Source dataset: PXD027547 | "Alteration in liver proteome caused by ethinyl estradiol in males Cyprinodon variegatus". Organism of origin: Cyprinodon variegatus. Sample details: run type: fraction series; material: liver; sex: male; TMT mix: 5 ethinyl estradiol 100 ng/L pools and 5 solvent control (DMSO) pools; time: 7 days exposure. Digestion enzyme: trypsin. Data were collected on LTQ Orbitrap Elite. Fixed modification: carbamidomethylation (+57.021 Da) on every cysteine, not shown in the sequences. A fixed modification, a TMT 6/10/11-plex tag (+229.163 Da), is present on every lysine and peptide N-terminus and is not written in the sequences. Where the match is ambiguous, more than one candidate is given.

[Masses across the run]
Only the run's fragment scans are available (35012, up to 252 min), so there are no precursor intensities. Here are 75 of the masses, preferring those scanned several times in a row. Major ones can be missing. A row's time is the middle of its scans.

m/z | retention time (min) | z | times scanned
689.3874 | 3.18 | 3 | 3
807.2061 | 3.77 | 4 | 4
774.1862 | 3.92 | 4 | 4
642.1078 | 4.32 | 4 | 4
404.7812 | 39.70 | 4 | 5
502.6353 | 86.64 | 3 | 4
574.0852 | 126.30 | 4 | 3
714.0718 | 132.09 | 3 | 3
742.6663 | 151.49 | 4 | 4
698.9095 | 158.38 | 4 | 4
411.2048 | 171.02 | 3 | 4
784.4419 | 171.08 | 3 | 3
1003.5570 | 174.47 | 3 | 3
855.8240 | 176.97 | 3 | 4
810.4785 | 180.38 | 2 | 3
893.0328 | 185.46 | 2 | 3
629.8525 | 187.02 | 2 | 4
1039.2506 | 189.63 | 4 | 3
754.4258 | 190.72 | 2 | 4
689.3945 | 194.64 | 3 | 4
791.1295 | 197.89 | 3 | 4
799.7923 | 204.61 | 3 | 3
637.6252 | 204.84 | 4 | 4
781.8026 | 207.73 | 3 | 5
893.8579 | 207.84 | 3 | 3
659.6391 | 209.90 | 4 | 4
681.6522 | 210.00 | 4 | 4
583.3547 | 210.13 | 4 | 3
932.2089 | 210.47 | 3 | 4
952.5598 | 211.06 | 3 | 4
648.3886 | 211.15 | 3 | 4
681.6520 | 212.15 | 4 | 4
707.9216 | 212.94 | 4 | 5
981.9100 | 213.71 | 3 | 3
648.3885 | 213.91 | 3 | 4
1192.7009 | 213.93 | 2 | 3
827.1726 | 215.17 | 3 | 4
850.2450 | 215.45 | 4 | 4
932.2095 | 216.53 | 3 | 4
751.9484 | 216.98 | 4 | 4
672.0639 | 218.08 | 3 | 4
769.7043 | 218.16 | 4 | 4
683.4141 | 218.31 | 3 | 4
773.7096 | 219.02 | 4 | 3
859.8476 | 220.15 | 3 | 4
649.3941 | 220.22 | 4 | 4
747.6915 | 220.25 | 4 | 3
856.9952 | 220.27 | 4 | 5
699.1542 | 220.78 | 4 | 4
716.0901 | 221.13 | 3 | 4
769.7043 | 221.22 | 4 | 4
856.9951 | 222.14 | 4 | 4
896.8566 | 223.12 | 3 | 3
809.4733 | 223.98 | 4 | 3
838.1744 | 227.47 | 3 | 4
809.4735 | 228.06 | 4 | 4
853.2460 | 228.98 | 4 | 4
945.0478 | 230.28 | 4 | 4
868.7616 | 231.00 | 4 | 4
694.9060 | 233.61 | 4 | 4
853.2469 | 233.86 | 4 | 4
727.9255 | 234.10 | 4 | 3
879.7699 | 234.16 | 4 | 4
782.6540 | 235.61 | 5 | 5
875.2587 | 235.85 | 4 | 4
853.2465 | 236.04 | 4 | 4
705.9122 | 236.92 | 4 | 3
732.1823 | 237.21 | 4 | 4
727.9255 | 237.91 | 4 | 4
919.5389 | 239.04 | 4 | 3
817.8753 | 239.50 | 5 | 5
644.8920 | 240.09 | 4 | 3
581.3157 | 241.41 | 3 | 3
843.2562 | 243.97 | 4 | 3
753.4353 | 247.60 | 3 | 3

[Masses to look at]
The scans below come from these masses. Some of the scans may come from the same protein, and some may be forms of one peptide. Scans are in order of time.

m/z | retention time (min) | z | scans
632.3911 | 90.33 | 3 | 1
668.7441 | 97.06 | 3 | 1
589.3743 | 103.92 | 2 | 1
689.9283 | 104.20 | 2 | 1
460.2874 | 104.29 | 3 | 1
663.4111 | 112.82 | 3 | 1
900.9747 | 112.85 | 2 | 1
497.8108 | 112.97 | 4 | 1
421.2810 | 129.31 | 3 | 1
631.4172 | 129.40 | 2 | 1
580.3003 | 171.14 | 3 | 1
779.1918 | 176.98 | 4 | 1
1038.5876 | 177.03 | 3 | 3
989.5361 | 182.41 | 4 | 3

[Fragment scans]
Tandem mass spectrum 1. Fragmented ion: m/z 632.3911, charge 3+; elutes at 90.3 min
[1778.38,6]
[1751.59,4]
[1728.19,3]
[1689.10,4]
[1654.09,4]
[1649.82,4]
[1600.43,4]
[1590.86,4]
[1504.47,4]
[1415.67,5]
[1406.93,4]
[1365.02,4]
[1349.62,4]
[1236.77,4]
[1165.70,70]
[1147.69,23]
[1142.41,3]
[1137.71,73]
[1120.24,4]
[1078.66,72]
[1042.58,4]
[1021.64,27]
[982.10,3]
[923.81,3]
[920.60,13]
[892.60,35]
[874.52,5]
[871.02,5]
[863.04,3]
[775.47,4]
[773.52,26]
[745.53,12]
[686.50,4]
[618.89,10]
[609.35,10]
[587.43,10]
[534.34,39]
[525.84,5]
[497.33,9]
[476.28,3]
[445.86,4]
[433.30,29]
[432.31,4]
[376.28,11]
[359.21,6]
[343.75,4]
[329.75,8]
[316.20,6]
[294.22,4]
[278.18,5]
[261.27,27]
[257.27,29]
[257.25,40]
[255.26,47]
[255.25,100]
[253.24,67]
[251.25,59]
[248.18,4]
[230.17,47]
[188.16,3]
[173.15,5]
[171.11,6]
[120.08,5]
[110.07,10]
Annotation: y1 (376.28) | y2 (433.30) | y3 (534.34) | y4++ (316.20) | y7 (874.52) | b1 (587.43) | b1++ (294.22) | b2 (686.50) | b2++ (343.75) | b3 (773.52) | b4 (920.60) | b5 (1021.64) | b6 (1078.66) | b7 (1165.70) | b7-H2O (1147.69) | a3 (745.53) | a4 (892.60) | a7 (1137.71) | immonium F (120.08) | cleaved tag (230.17)
Best match: KVSFTGSVPTGK (very strong, 99%)

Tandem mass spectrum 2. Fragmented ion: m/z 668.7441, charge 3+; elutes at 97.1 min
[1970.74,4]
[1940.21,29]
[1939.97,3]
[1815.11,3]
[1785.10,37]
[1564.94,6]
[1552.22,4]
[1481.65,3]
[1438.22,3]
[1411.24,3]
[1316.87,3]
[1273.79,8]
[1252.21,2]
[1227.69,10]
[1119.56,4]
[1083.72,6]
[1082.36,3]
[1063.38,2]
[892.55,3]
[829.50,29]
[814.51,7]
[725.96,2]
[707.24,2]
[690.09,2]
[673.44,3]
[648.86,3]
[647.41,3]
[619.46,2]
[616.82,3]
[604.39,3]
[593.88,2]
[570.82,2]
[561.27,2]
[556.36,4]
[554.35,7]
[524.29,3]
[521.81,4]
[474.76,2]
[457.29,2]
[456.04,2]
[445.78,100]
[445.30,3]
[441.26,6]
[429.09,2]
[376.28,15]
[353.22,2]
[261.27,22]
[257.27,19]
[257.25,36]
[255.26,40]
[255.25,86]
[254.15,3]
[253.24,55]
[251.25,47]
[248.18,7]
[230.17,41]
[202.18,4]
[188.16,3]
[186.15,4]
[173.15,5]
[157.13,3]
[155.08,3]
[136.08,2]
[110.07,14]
Annotation: y1 (376.28) | y3 (604.39) | y5 (829.50) | y6++ (593.88) | y7 (1273.79) | y11++ (814.51) | b3-CH4SO (441.26) | b4-CH4SO (554.35) | b11-CH4SO (1564.94) | precursor-CH4SO+++ (647.41) | cleaved tag (230.17)
Best match: M[Oxidation]GALISKPQLDK (strong, 90%)

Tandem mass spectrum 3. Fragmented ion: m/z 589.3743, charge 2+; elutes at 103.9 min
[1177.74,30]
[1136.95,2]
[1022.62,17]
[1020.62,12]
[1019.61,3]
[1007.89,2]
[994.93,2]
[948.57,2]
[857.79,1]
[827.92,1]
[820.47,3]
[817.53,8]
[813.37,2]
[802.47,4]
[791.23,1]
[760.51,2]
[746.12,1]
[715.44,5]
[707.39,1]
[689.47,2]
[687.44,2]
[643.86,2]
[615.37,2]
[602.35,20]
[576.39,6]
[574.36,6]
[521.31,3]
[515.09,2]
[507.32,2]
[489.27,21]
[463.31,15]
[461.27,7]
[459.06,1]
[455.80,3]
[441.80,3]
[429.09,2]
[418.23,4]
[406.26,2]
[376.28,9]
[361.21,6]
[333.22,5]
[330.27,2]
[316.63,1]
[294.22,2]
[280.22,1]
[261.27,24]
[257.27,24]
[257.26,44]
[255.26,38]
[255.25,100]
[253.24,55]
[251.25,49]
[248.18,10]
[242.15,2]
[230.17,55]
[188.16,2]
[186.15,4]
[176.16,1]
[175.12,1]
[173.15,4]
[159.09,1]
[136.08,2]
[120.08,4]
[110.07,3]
Annotation: y1 (376.28) | y2 (463.31) | y3 (576.39) | y4 (689.47) | y5 (760.51) | y6 (817.53) | b1 (361.21) | b2 (418.23) | b3 (489.27) | b4 (602.35) | b5 (715.44) | b6 (802.47) | a1 (333.22) | a3 (461.27) | a4 (574.36) | a5 (687.44) | precursor (1177.74) | cleaved tag (230.17)
Best match: MGALISK (very strong, 99%)

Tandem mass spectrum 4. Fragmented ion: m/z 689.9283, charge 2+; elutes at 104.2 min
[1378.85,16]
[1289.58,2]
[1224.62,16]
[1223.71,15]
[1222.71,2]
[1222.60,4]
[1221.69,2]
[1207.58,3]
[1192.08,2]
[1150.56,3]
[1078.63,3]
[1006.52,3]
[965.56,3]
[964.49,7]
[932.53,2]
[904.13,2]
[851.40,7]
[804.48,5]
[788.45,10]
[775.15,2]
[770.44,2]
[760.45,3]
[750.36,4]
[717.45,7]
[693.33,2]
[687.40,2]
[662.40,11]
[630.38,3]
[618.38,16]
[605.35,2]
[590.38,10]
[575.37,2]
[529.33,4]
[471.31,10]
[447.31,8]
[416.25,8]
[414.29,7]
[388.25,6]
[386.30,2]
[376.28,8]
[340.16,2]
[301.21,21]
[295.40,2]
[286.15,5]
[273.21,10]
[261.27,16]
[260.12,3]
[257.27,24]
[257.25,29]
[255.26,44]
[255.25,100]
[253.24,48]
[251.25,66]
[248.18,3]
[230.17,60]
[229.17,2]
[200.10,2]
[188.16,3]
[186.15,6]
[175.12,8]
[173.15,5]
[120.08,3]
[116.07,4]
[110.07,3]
Annotation: y1 (376.28) | y2 (447.31) | y3 (575.37) | y4 (662.40) | y7 (965.56) | y8 (1078.63) | b1 (301.21) | b2 (414.29) | b3 (471.31) | b4 (618.38) | b5 (717.45) | b6 (804.48) | b7 (932.53) | a1 (273.21) | a2 (386.30) | a4 (590.38) | precursor (1378.85) | immonium F (120.08) | cleaved tag (230.17)
Best match: ALGFVSQAK (very strong, 99%)

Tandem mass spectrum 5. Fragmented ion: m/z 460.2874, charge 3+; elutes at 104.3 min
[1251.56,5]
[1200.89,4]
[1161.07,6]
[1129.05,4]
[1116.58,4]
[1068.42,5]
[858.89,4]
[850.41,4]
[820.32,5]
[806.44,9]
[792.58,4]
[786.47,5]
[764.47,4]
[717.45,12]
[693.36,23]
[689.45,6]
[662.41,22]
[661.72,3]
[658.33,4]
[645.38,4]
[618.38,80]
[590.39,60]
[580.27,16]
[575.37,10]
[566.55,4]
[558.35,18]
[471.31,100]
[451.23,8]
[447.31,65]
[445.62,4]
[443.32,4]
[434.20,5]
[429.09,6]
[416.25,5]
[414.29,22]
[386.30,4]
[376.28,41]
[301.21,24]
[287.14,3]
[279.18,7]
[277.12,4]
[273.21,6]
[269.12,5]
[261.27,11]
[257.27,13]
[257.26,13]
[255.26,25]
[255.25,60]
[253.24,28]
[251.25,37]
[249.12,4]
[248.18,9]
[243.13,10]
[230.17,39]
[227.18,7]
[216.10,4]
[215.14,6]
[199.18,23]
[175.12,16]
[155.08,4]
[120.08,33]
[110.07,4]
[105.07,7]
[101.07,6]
Same neutral mass as scan 4, at another charge and at about the same time. Shared peaks include that scan's b2, b3, b4, b5, y1, y2, y3 and y4.
Annotation: y1 (376.28) | y2 (447.31) | y3 (575.37) | y4 (662.41) | b1 (301.21) | b2 (414.29) | b3 (471.31) | b4 (618.38) | b5 (717.45) | y3-NH3 (558.35) | y4-NH3 (645.38) | b6-H2O (786.47) | a1 (273.21) | a2 (386.30) | a3 (443.32) | a4 (590.39) | a5 (689.45) | int SQ (216.10) | int SQA-H2O (269.12) | int SQA (287.14) | immonium Q (101.07) | immonium F (120.08) | cleaved tag (230.17)
Best match: ALGFVSQAK (very strong, 99%)

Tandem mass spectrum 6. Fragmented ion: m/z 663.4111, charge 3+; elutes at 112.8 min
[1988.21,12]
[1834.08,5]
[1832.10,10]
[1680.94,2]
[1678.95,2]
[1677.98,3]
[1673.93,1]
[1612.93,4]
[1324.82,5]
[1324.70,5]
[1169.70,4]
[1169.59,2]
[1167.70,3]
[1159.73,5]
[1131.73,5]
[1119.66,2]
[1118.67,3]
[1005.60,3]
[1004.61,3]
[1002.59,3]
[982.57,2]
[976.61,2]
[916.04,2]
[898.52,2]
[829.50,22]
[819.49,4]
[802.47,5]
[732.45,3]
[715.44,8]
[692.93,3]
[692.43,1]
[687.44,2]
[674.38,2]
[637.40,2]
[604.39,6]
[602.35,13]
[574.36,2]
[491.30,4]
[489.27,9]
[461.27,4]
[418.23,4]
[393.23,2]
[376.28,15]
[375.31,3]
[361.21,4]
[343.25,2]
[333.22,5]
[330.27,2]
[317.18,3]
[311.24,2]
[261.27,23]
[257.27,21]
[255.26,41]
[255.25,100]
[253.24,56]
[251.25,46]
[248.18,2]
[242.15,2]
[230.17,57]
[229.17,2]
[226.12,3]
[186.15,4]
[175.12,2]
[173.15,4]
Against scan 2, the neutral mass is about 16.00 Da lighter. Shared peaks include that scan's y1, y3 and y5.
Annotation: y1 (376.28) | y2 (491.30) | y3 (604.39) | y4 (732.45) | y5 (829.50) | y7++ (637.40) | b1 (361.21) | b2 (418.23) | b3 (489.27) | b4 (602.35) | b5 (715.44) | b6 (802.47) | b7 (1159.73) | b9++ (692.93) | a1 (333.22) | a3 (461.27) | a4 (574.36) | a5 (687.44) | a7 (1131.73) | precursor (1988.21) | cleaved tag (230.17)
Best match: MGALISKPQLDK (very strong, 99%)

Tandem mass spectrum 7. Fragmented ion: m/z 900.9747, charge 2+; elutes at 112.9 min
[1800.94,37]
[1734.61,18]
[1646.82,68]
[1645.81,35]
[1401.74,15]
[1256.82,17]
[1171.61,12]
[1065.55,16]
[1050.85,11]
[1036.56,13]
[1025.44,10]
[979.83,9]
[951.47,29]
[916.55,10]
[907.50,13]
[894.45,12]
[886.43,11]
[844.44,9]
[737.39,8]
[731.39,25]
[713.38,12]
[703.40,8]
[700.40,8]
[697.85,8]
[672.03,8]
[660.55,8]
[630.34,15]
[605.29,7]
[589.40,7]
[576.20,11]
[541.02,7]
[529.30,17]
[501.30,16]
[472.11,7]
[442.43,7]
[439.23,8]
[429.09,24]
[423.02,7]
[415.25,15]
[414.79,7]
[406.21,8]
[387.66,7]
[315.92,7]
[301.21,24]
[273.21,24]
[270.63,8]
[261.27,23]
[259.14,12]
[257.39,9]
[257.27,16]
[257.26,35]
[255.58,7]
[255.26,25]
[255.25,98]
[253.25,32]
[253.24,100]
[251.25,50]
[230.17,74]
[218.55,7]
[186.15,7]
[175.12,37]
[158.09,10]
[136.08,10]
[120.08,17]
Annotation: y1 (175.12) | y7 (737.39) | y9 (907.50) | y11 (1171.61) | b1 (301.21) | b2 (415.25) | b3 (529.30) | b4 (630.34) | b5 (731.39) | b6 (894.45) | b7 (951.47) | y1-NH3 (158.09) | y2-NH3 (259.14) | y3-NH3 (406.21) | b5-H2O (713.38) | a1 (273.21) | a3 (501.30) | a5 (703.40) | precursor (1800.94) | immonium F (120.08) | immonium Y (136.08) | cleaved tag (230.17)
Best match: ANNTTYGLASGVFTR (very strong, 99%)

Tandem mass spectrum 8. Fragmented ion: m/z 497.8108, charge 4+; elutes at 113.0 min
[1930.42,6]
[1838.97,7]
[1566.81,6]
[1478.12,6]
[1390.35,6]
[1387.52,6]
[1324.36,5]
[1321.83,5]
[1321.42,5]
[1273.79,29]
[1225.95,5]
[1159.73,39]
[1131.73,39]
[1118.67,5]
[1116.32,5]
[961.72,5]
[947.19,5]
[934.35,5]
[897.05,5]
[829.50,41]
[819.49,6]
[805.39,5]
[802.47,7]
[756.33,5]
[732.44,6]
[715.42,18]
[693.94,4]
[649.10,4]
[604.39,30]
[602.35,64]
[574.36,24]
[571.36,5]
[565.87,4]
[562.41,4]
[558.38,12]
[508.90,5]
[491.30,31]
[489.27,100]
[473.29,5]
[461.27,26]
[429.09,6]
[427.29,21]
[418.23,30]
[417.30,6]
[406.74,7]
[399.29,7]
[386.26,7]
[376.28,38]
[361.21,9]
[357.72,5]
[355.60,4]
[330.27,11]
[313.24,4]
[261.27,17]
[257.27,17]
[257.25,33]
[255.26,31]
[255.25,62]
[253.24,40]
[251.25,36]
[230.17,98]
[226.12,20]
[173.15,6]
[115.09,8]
Same neutral mass as scan 6, at another charge and at about the same time. Shared peaks include that scan's b4, b6, b7, y1, y2, y3, y4 and y5.
Annotation: y1 (376.28) | y2 (491.30) | y3 (604.39) | y4 (732.44) | y5 (829.50) | y7 (1273.79) | y8++ (693.94) | b1 (361.21) | b2 (418.23) | b3 (489.27) | b4 (602.35) | b6 (802.47) | b7 (1159.73) | y2-H2O (473.29) | y4-NH3 (715.42) | y4-H2O++ (357.72) | y5-NH3++ (406.74) | b7-H2O++ (571.36) | a3 (461.27) | a4 (574.36) | a7 (1131.73) | int PQ (226.12) | cleaved tag (230.17)
Best match: MGALISKPQLDK (very strong, 99%)

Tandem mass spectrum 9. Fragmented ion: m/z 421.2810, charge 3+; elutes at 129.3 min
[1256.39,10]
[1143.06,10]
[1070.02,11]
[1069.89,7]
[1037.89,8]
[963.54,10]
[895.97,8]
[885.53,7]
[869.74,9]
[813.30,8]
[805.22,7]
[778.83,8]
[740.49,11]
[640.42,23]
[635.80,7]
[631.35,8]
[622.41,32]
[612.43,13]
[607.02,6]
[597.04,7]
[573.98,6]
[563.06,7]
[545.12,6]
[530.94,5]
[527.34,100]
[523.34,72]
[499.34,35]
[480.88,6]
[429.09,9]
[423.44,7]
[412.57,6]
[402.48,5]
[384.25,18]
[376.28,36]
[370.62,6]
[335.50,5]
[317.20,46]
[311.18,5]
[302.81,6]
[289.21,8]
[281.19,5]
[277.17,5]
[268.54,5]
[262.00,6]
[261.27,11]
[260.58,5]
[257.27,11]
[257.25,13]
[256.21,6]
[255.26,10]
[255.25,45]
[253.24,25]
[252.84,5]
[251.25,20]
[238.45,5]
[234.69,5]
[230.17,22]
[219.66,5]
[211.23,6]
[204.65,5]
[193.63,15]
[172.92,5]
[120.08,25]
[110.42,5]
Annotation: y1 (376.28) | y2 (523.34) | y3 (622.41) | b1 (317.20) | b3 (527.34) | b4 (640.42) | a1 (289.21) | a3 (499.34) | a4 (612.43) | immonium F (120.08) | cleaved tag (230.17)
Best match: SPLIVFK (strong, 95%)

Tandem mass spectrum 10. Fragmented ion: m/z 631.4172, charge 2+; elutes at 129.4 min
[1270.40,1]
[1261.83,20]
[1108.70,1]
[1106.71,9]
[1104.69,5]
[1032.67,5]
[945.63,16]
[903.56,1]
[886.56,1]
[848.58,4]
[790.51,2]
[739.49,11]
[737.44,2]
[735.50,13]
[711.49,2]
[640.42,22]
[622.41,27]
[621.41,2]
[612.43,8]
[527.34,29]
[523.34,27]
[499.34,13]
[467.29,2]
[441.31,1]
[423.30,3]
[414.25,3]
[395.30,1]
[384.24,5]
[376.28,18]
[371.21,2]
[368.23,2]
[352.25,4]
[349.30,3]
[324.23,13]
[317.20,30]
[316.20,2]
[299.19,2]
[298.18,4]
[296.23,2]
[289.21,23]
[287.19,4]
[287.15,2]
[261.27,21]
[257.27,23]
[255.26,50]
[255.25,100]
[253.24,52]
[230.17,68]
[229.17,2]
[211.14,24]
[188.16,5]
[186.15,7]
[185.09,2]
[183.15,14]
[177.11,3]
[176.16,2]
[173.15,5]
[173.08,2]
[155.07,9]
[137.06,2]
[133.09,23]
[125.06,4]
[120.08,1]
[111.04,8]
Same neutral mass as scan 9, in a different charge state and at about the same time. Recurring here: that scan's b1, b3, b4, y1, y2 and y3.
Annotation: y1 (376.28) | y2 (523.34) | y3 (622.41) | y4 (735.50) | y5 (848.58) | y6 (945.63) | b1 (317.20) | b2 (414.25) | b3 (527.34) | b4 (640.42) | b5 (739.49) | b6 (886.56) | a1 (289.21) | a3 (499.34) | a4 (612.43) | a5 (711.49) | precursor (1261.83) | int PLI (324.23) | int PLIV (423.30) | immonium F (120.08) | cleaved tag (230.17)
Best match: SPLIVFK (very strong, 98%)

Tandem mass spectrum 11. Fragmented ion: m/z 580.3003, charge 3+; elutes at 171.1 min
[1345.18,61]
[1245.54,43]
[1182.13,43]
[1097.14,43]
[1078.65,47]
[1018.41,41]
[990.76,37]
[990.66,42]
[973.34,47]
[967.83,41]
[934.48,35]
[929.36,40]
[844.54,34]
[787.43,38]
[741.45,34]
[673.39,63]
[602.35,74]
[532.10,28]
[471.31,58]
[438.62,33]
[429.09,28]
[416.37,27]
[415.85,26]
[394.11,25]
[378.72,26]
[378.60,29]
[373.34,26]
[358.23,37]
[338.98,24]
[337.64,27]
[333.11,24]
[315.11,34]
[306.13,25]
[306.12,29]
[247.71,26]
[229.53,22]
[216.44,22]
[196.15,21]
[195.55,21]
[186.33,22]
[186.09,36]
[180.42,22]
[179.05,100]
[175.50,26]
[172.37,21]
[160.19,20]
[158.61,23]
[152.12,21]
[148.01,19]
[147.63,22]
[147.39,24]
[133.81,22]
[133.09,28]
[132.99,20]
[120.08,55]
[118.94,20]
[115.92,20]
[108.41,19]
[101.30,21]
Annotation: y1 (179.05) | b2 (358.23) | b3 (471.31) | b4 (602.35) | b5 (673.39) | b6 (787.43) | immonium F (120.08)
Best match: GALMANFLTQGQVC (very strong, 99%)

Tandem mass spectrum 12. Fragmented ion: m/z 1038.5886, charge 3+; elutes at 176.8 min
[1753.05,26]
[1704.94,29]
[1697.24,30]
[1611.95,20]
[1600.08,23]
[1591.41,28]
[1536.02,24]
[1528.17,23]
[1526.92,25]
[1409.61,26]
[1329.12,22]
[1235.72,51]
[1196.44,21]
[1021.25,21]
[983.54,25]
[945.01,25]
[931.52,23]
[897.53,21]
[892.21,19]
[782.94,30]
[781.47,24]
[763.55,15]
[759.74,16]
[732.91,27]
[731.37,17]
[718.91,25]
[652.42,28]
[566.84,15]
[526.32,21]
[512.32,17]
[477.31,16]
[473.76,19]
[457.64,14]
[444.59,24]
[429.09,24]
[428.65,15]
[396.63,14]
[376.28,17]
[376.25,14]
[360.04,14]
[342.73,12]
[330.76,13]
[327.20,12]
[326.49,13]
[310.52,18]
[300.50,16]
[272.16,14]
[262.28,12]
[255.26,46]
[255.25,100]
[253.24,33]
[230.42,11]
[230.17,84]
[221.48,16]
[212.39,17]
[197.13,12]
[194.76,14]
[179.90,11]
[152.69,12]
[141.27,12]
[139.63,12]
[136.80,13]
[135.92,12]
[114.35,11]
Annotation: y1 (376.28) | y3 (652.42) | y4 (781.47) | y6 (983.54) | b5++ (526.32) | b7 (1235.72) | b10++ (782.94) | b13++ (931.52) | cleaved tag (230.17)
Best match: SMVFKPSPMTPVTAVVMAEIYK (strong, 90%)

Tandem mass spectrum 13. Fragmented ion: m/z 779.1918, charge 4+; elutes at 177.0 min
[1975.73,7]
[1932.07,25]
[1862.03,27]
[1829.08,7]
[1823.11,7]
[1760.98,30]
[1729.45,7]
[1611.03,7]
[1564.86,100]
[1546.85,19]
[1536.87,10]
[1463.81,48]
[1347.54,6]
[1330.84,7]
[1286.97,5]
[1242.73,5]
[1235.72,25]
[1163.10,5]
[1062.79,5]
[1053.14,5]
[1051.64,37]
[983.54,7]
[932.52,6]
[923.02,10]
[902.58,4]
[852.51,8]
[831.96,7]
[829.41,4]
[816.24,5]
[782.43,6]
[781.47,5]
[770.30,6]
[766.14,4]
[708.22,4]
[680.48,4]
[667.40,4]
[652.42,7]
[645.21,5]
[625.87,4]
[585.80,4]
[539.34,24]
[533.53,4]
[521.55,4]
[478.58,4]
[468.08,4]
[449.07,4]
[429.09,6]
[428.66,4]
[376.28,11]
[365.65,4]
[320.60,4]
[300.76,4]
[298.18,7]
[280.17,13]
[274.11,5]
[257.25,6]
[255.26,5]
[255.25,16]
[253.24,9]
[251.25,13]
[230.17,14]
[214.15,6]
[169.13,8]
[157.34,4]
The same neutral mass as scan 12, in a different charge state and at about the same time. The peaks in common include scan 12's b7, y1, y3, y4 and y6.
Annotation: y1 (376.28) | y2 (539.34) | y3 (652.42) | y4 (781.47) | y5 (852.51) | y6 (983.54) | b5 (1051.64) | b7 (1235.72) | b9 (1463.81) | b10 (1564.86) | b12 (1760.98) | b13 (1862.03) | b10-H2O (1546.85) | a10 (1536.87) | int TPV-H2O (280.17) | int TPV (298.18) | cleaved tag (230.17)
Best match: SMVFKPSPMTPVTAVVMAEIYK (very strong, 99%)

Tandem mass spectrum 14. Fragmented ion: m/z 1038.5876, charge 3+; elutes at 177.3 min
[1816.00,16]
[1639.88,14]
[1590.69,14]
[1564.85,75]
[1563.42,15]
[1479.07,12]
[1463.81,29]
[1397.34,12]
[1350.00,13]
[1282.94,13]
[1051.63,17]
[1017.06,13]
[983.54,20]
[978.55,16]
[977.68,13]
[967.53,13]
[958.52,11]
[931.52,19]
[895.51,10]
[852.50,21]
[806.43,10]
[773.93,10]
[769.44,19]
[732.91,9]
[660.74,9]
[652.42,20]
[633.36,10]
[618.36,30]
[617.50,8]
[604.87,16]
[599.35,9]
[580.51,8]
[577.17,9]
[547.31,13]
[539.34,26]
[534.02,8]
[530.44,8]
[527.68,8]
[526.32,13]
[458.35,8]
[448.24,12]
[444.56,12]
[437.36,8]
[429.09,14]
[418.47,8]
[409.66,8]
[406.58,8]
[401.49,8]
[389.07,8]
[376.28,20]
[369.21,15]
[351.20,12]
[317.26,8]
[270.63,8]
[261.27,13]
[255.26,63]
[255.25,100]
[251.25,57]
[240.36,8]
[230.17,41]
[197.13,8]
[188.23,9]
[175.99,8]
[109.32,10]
Same neutral mass as scan 13, at another charge and at about the same time. The peaks in common include that scan's b5, b9, b10, y1, y2, y3, y5 and y6.
Annotation: y1 (376.28) | y2 (539.34) | y3 (652.42) | y5 (852.50) | y6 (983.54) | b2 (448.24) | b3 (547.31) | b5 (1051.63) | b5++ (526.32) | b7++ (618.36) | b9 (1463.81) | b10 (1564.85) | b13++ (931.52) | b10-H2O++ (773.93) | b14-NH3++ (958.52) | int PVTA (369.21) | cleaved tag (230.17)
Best match: SMVFKPSPMTPVTAVVMAEIYK (very strong, 99%)

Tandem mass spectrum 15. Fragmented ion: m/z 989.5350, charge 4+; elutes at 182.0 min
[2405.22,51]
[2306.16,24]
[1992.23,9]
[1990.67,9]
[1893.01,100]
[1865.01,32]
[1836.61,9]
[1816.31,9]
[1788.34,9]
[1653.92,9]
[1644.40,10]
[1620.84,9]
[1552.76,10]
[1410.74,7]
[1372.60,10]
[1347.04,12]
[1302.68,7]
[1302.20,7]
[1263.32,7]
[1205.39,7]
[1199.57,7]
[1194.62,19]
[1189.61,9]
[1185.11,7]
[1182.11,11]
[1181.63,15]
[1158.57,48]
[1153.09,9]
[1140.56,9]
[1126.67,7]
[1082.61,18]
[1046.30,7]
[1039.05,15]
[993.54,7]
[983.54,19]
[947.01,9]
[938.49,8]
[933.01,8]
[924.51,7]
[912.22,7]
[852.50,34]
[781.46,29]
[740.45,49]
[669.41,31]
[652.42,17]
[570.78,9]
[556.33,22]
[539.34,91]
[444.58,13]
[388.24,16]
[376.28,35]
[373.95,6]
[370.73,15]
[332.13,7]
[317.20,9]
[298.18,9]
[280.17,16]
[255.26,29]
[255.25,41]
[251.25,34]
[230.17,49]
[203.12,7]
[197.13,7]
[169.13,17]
Relative to scan 12, this peptide measures about 841.37 Da heavier. The peaks in common include that scan's y1, y3, y4 and y6. Moved by the same mass, divided by the ion's charge: that scan's b5++ to 947.01 (b14++ here).
Annotation: y1 (376.28) | y2 (539.34) | y3 (652.42) | y4 (781.46) | y5 (852.50) | y6 (983.54) | y7 (1082.61) | b1 (317.20) | b2 (388.24) | b4 (556.33) | b5 (669.41) | b6 (740.45) | b10 (1158.57) | b14 (1893.01) | b14++ (947.01) | b16++ (1039.05) | b18++ (1153.09) | b10-H2O (1140.56) | b14-NH3++ (938.49) | b19-H2O++ (1194.62) | a14 (1865.01) | int PV-CO (169.13) | int PV (197.13) | int TPV-H2O (280.17) | int TPV (298.18) | int MAE (332.13) | cleaved tag (230.17)
Best match: SAPALACGNSMVFKPSPMTPVTAVVMAEIYK (very strong, 99%)

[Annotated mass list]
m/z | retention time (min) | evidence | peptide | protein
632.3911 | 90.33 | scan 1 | KVSFTGSVPTGK | Aldehyde dehydrogenase 9 family, member A1a, tandem duplicate 2 (A0A3Q2CWT6)
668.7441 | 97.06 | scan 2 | M[Oxidation]GALISKPQLDK | Aldehyde dehydrogenase 9 family, member A1a, tandem duplicate 2 (A0A3Q2CWT6)
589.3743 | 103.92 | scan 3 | MGALISK | Aldehyde dehydrogenase 9 family, member A1a, tandem duplicate 2 (A0A3Q2CWT6)
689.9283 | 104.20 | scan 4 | ALGFVSQAK | Aldehyde dehydrogenase 9 family, member A1a, tandem duplicate 2 (A0A3Q2CWT6)
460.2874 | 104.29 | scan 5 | ALGFVSQAK | Aldehyde dehydrogenase 9 family, member A1a, tandem duplicate 2 (A0A3Q2CWT6)
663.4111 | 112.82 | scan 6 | MGALISKPQLDK | Aldehyde dehydrogenase 9 family, member A1a, tandem duplicate 2 (A0A3Q2CWT6)
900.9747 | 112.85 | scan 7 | ANNTTYGLASGVFTR | Aldehyde dehydrogenase 9 family, member A1a, tandem duplicate 2 (A0A3Q2CWT6)
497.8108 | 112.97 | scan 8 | MGALISKPQLDK | Aldehyde dehydrogenase 9 family, member A1a, tandem duplicate 2 (A0A3Q2CWT6)
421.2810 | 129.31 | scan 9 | SPLIVFK | Aldehyde dehydrogenase 9 family, member A1a, tandem duplicate 2 (A0A3Q2CWT6)
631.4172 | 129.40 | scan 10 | SPLIVFK | Aldehyde dehydrogenase 9 family, member A1a, tandem duplicate 2 (A0A3Q2CWT6)
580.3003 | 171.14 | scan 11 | GALMANFLTQGQVC | Aldehyde dehydrogenase 9 family, member A1a, tandem duplicate 2 (A0A3Q2CWT6)
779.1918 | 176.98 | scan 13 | SMVFKPSPMTPVTAVVMAEIYK | Aldehyde dehydrogenase 9 family, member A1a, tandem duplicate 2 (A0A3Q2CWT6)
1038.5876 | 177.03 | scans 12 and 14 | SMVFKPSPMTPVTAVVMAEIYK | Aldehyde dehydrogenase 9 family, member A1a, tandem duplicate 2 (A0A3Q2CWT6)
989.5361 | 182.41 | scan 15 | SAPALACGNSMVFKPSPMTPVTAVVMAEIYK | Aldehyde dehydrogenase 9 family, member A1a, tandem duplicate 2 (A0A3Q2CWT6)

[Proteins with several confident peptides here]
- Scans 1, 2, 3, 4, 5, 6, 7, 8, 9, 10, 11, 12, 13, 14 and 15: 9 peptides of Aldehyde dehydrogenase 9 family, member A1a, tandem duplicate 2 (A0A3Q2CWT6). These scans cover residues 178-208, 238-249, 270-276, 286-299, 338-358 and 423-437 of its 505 residues.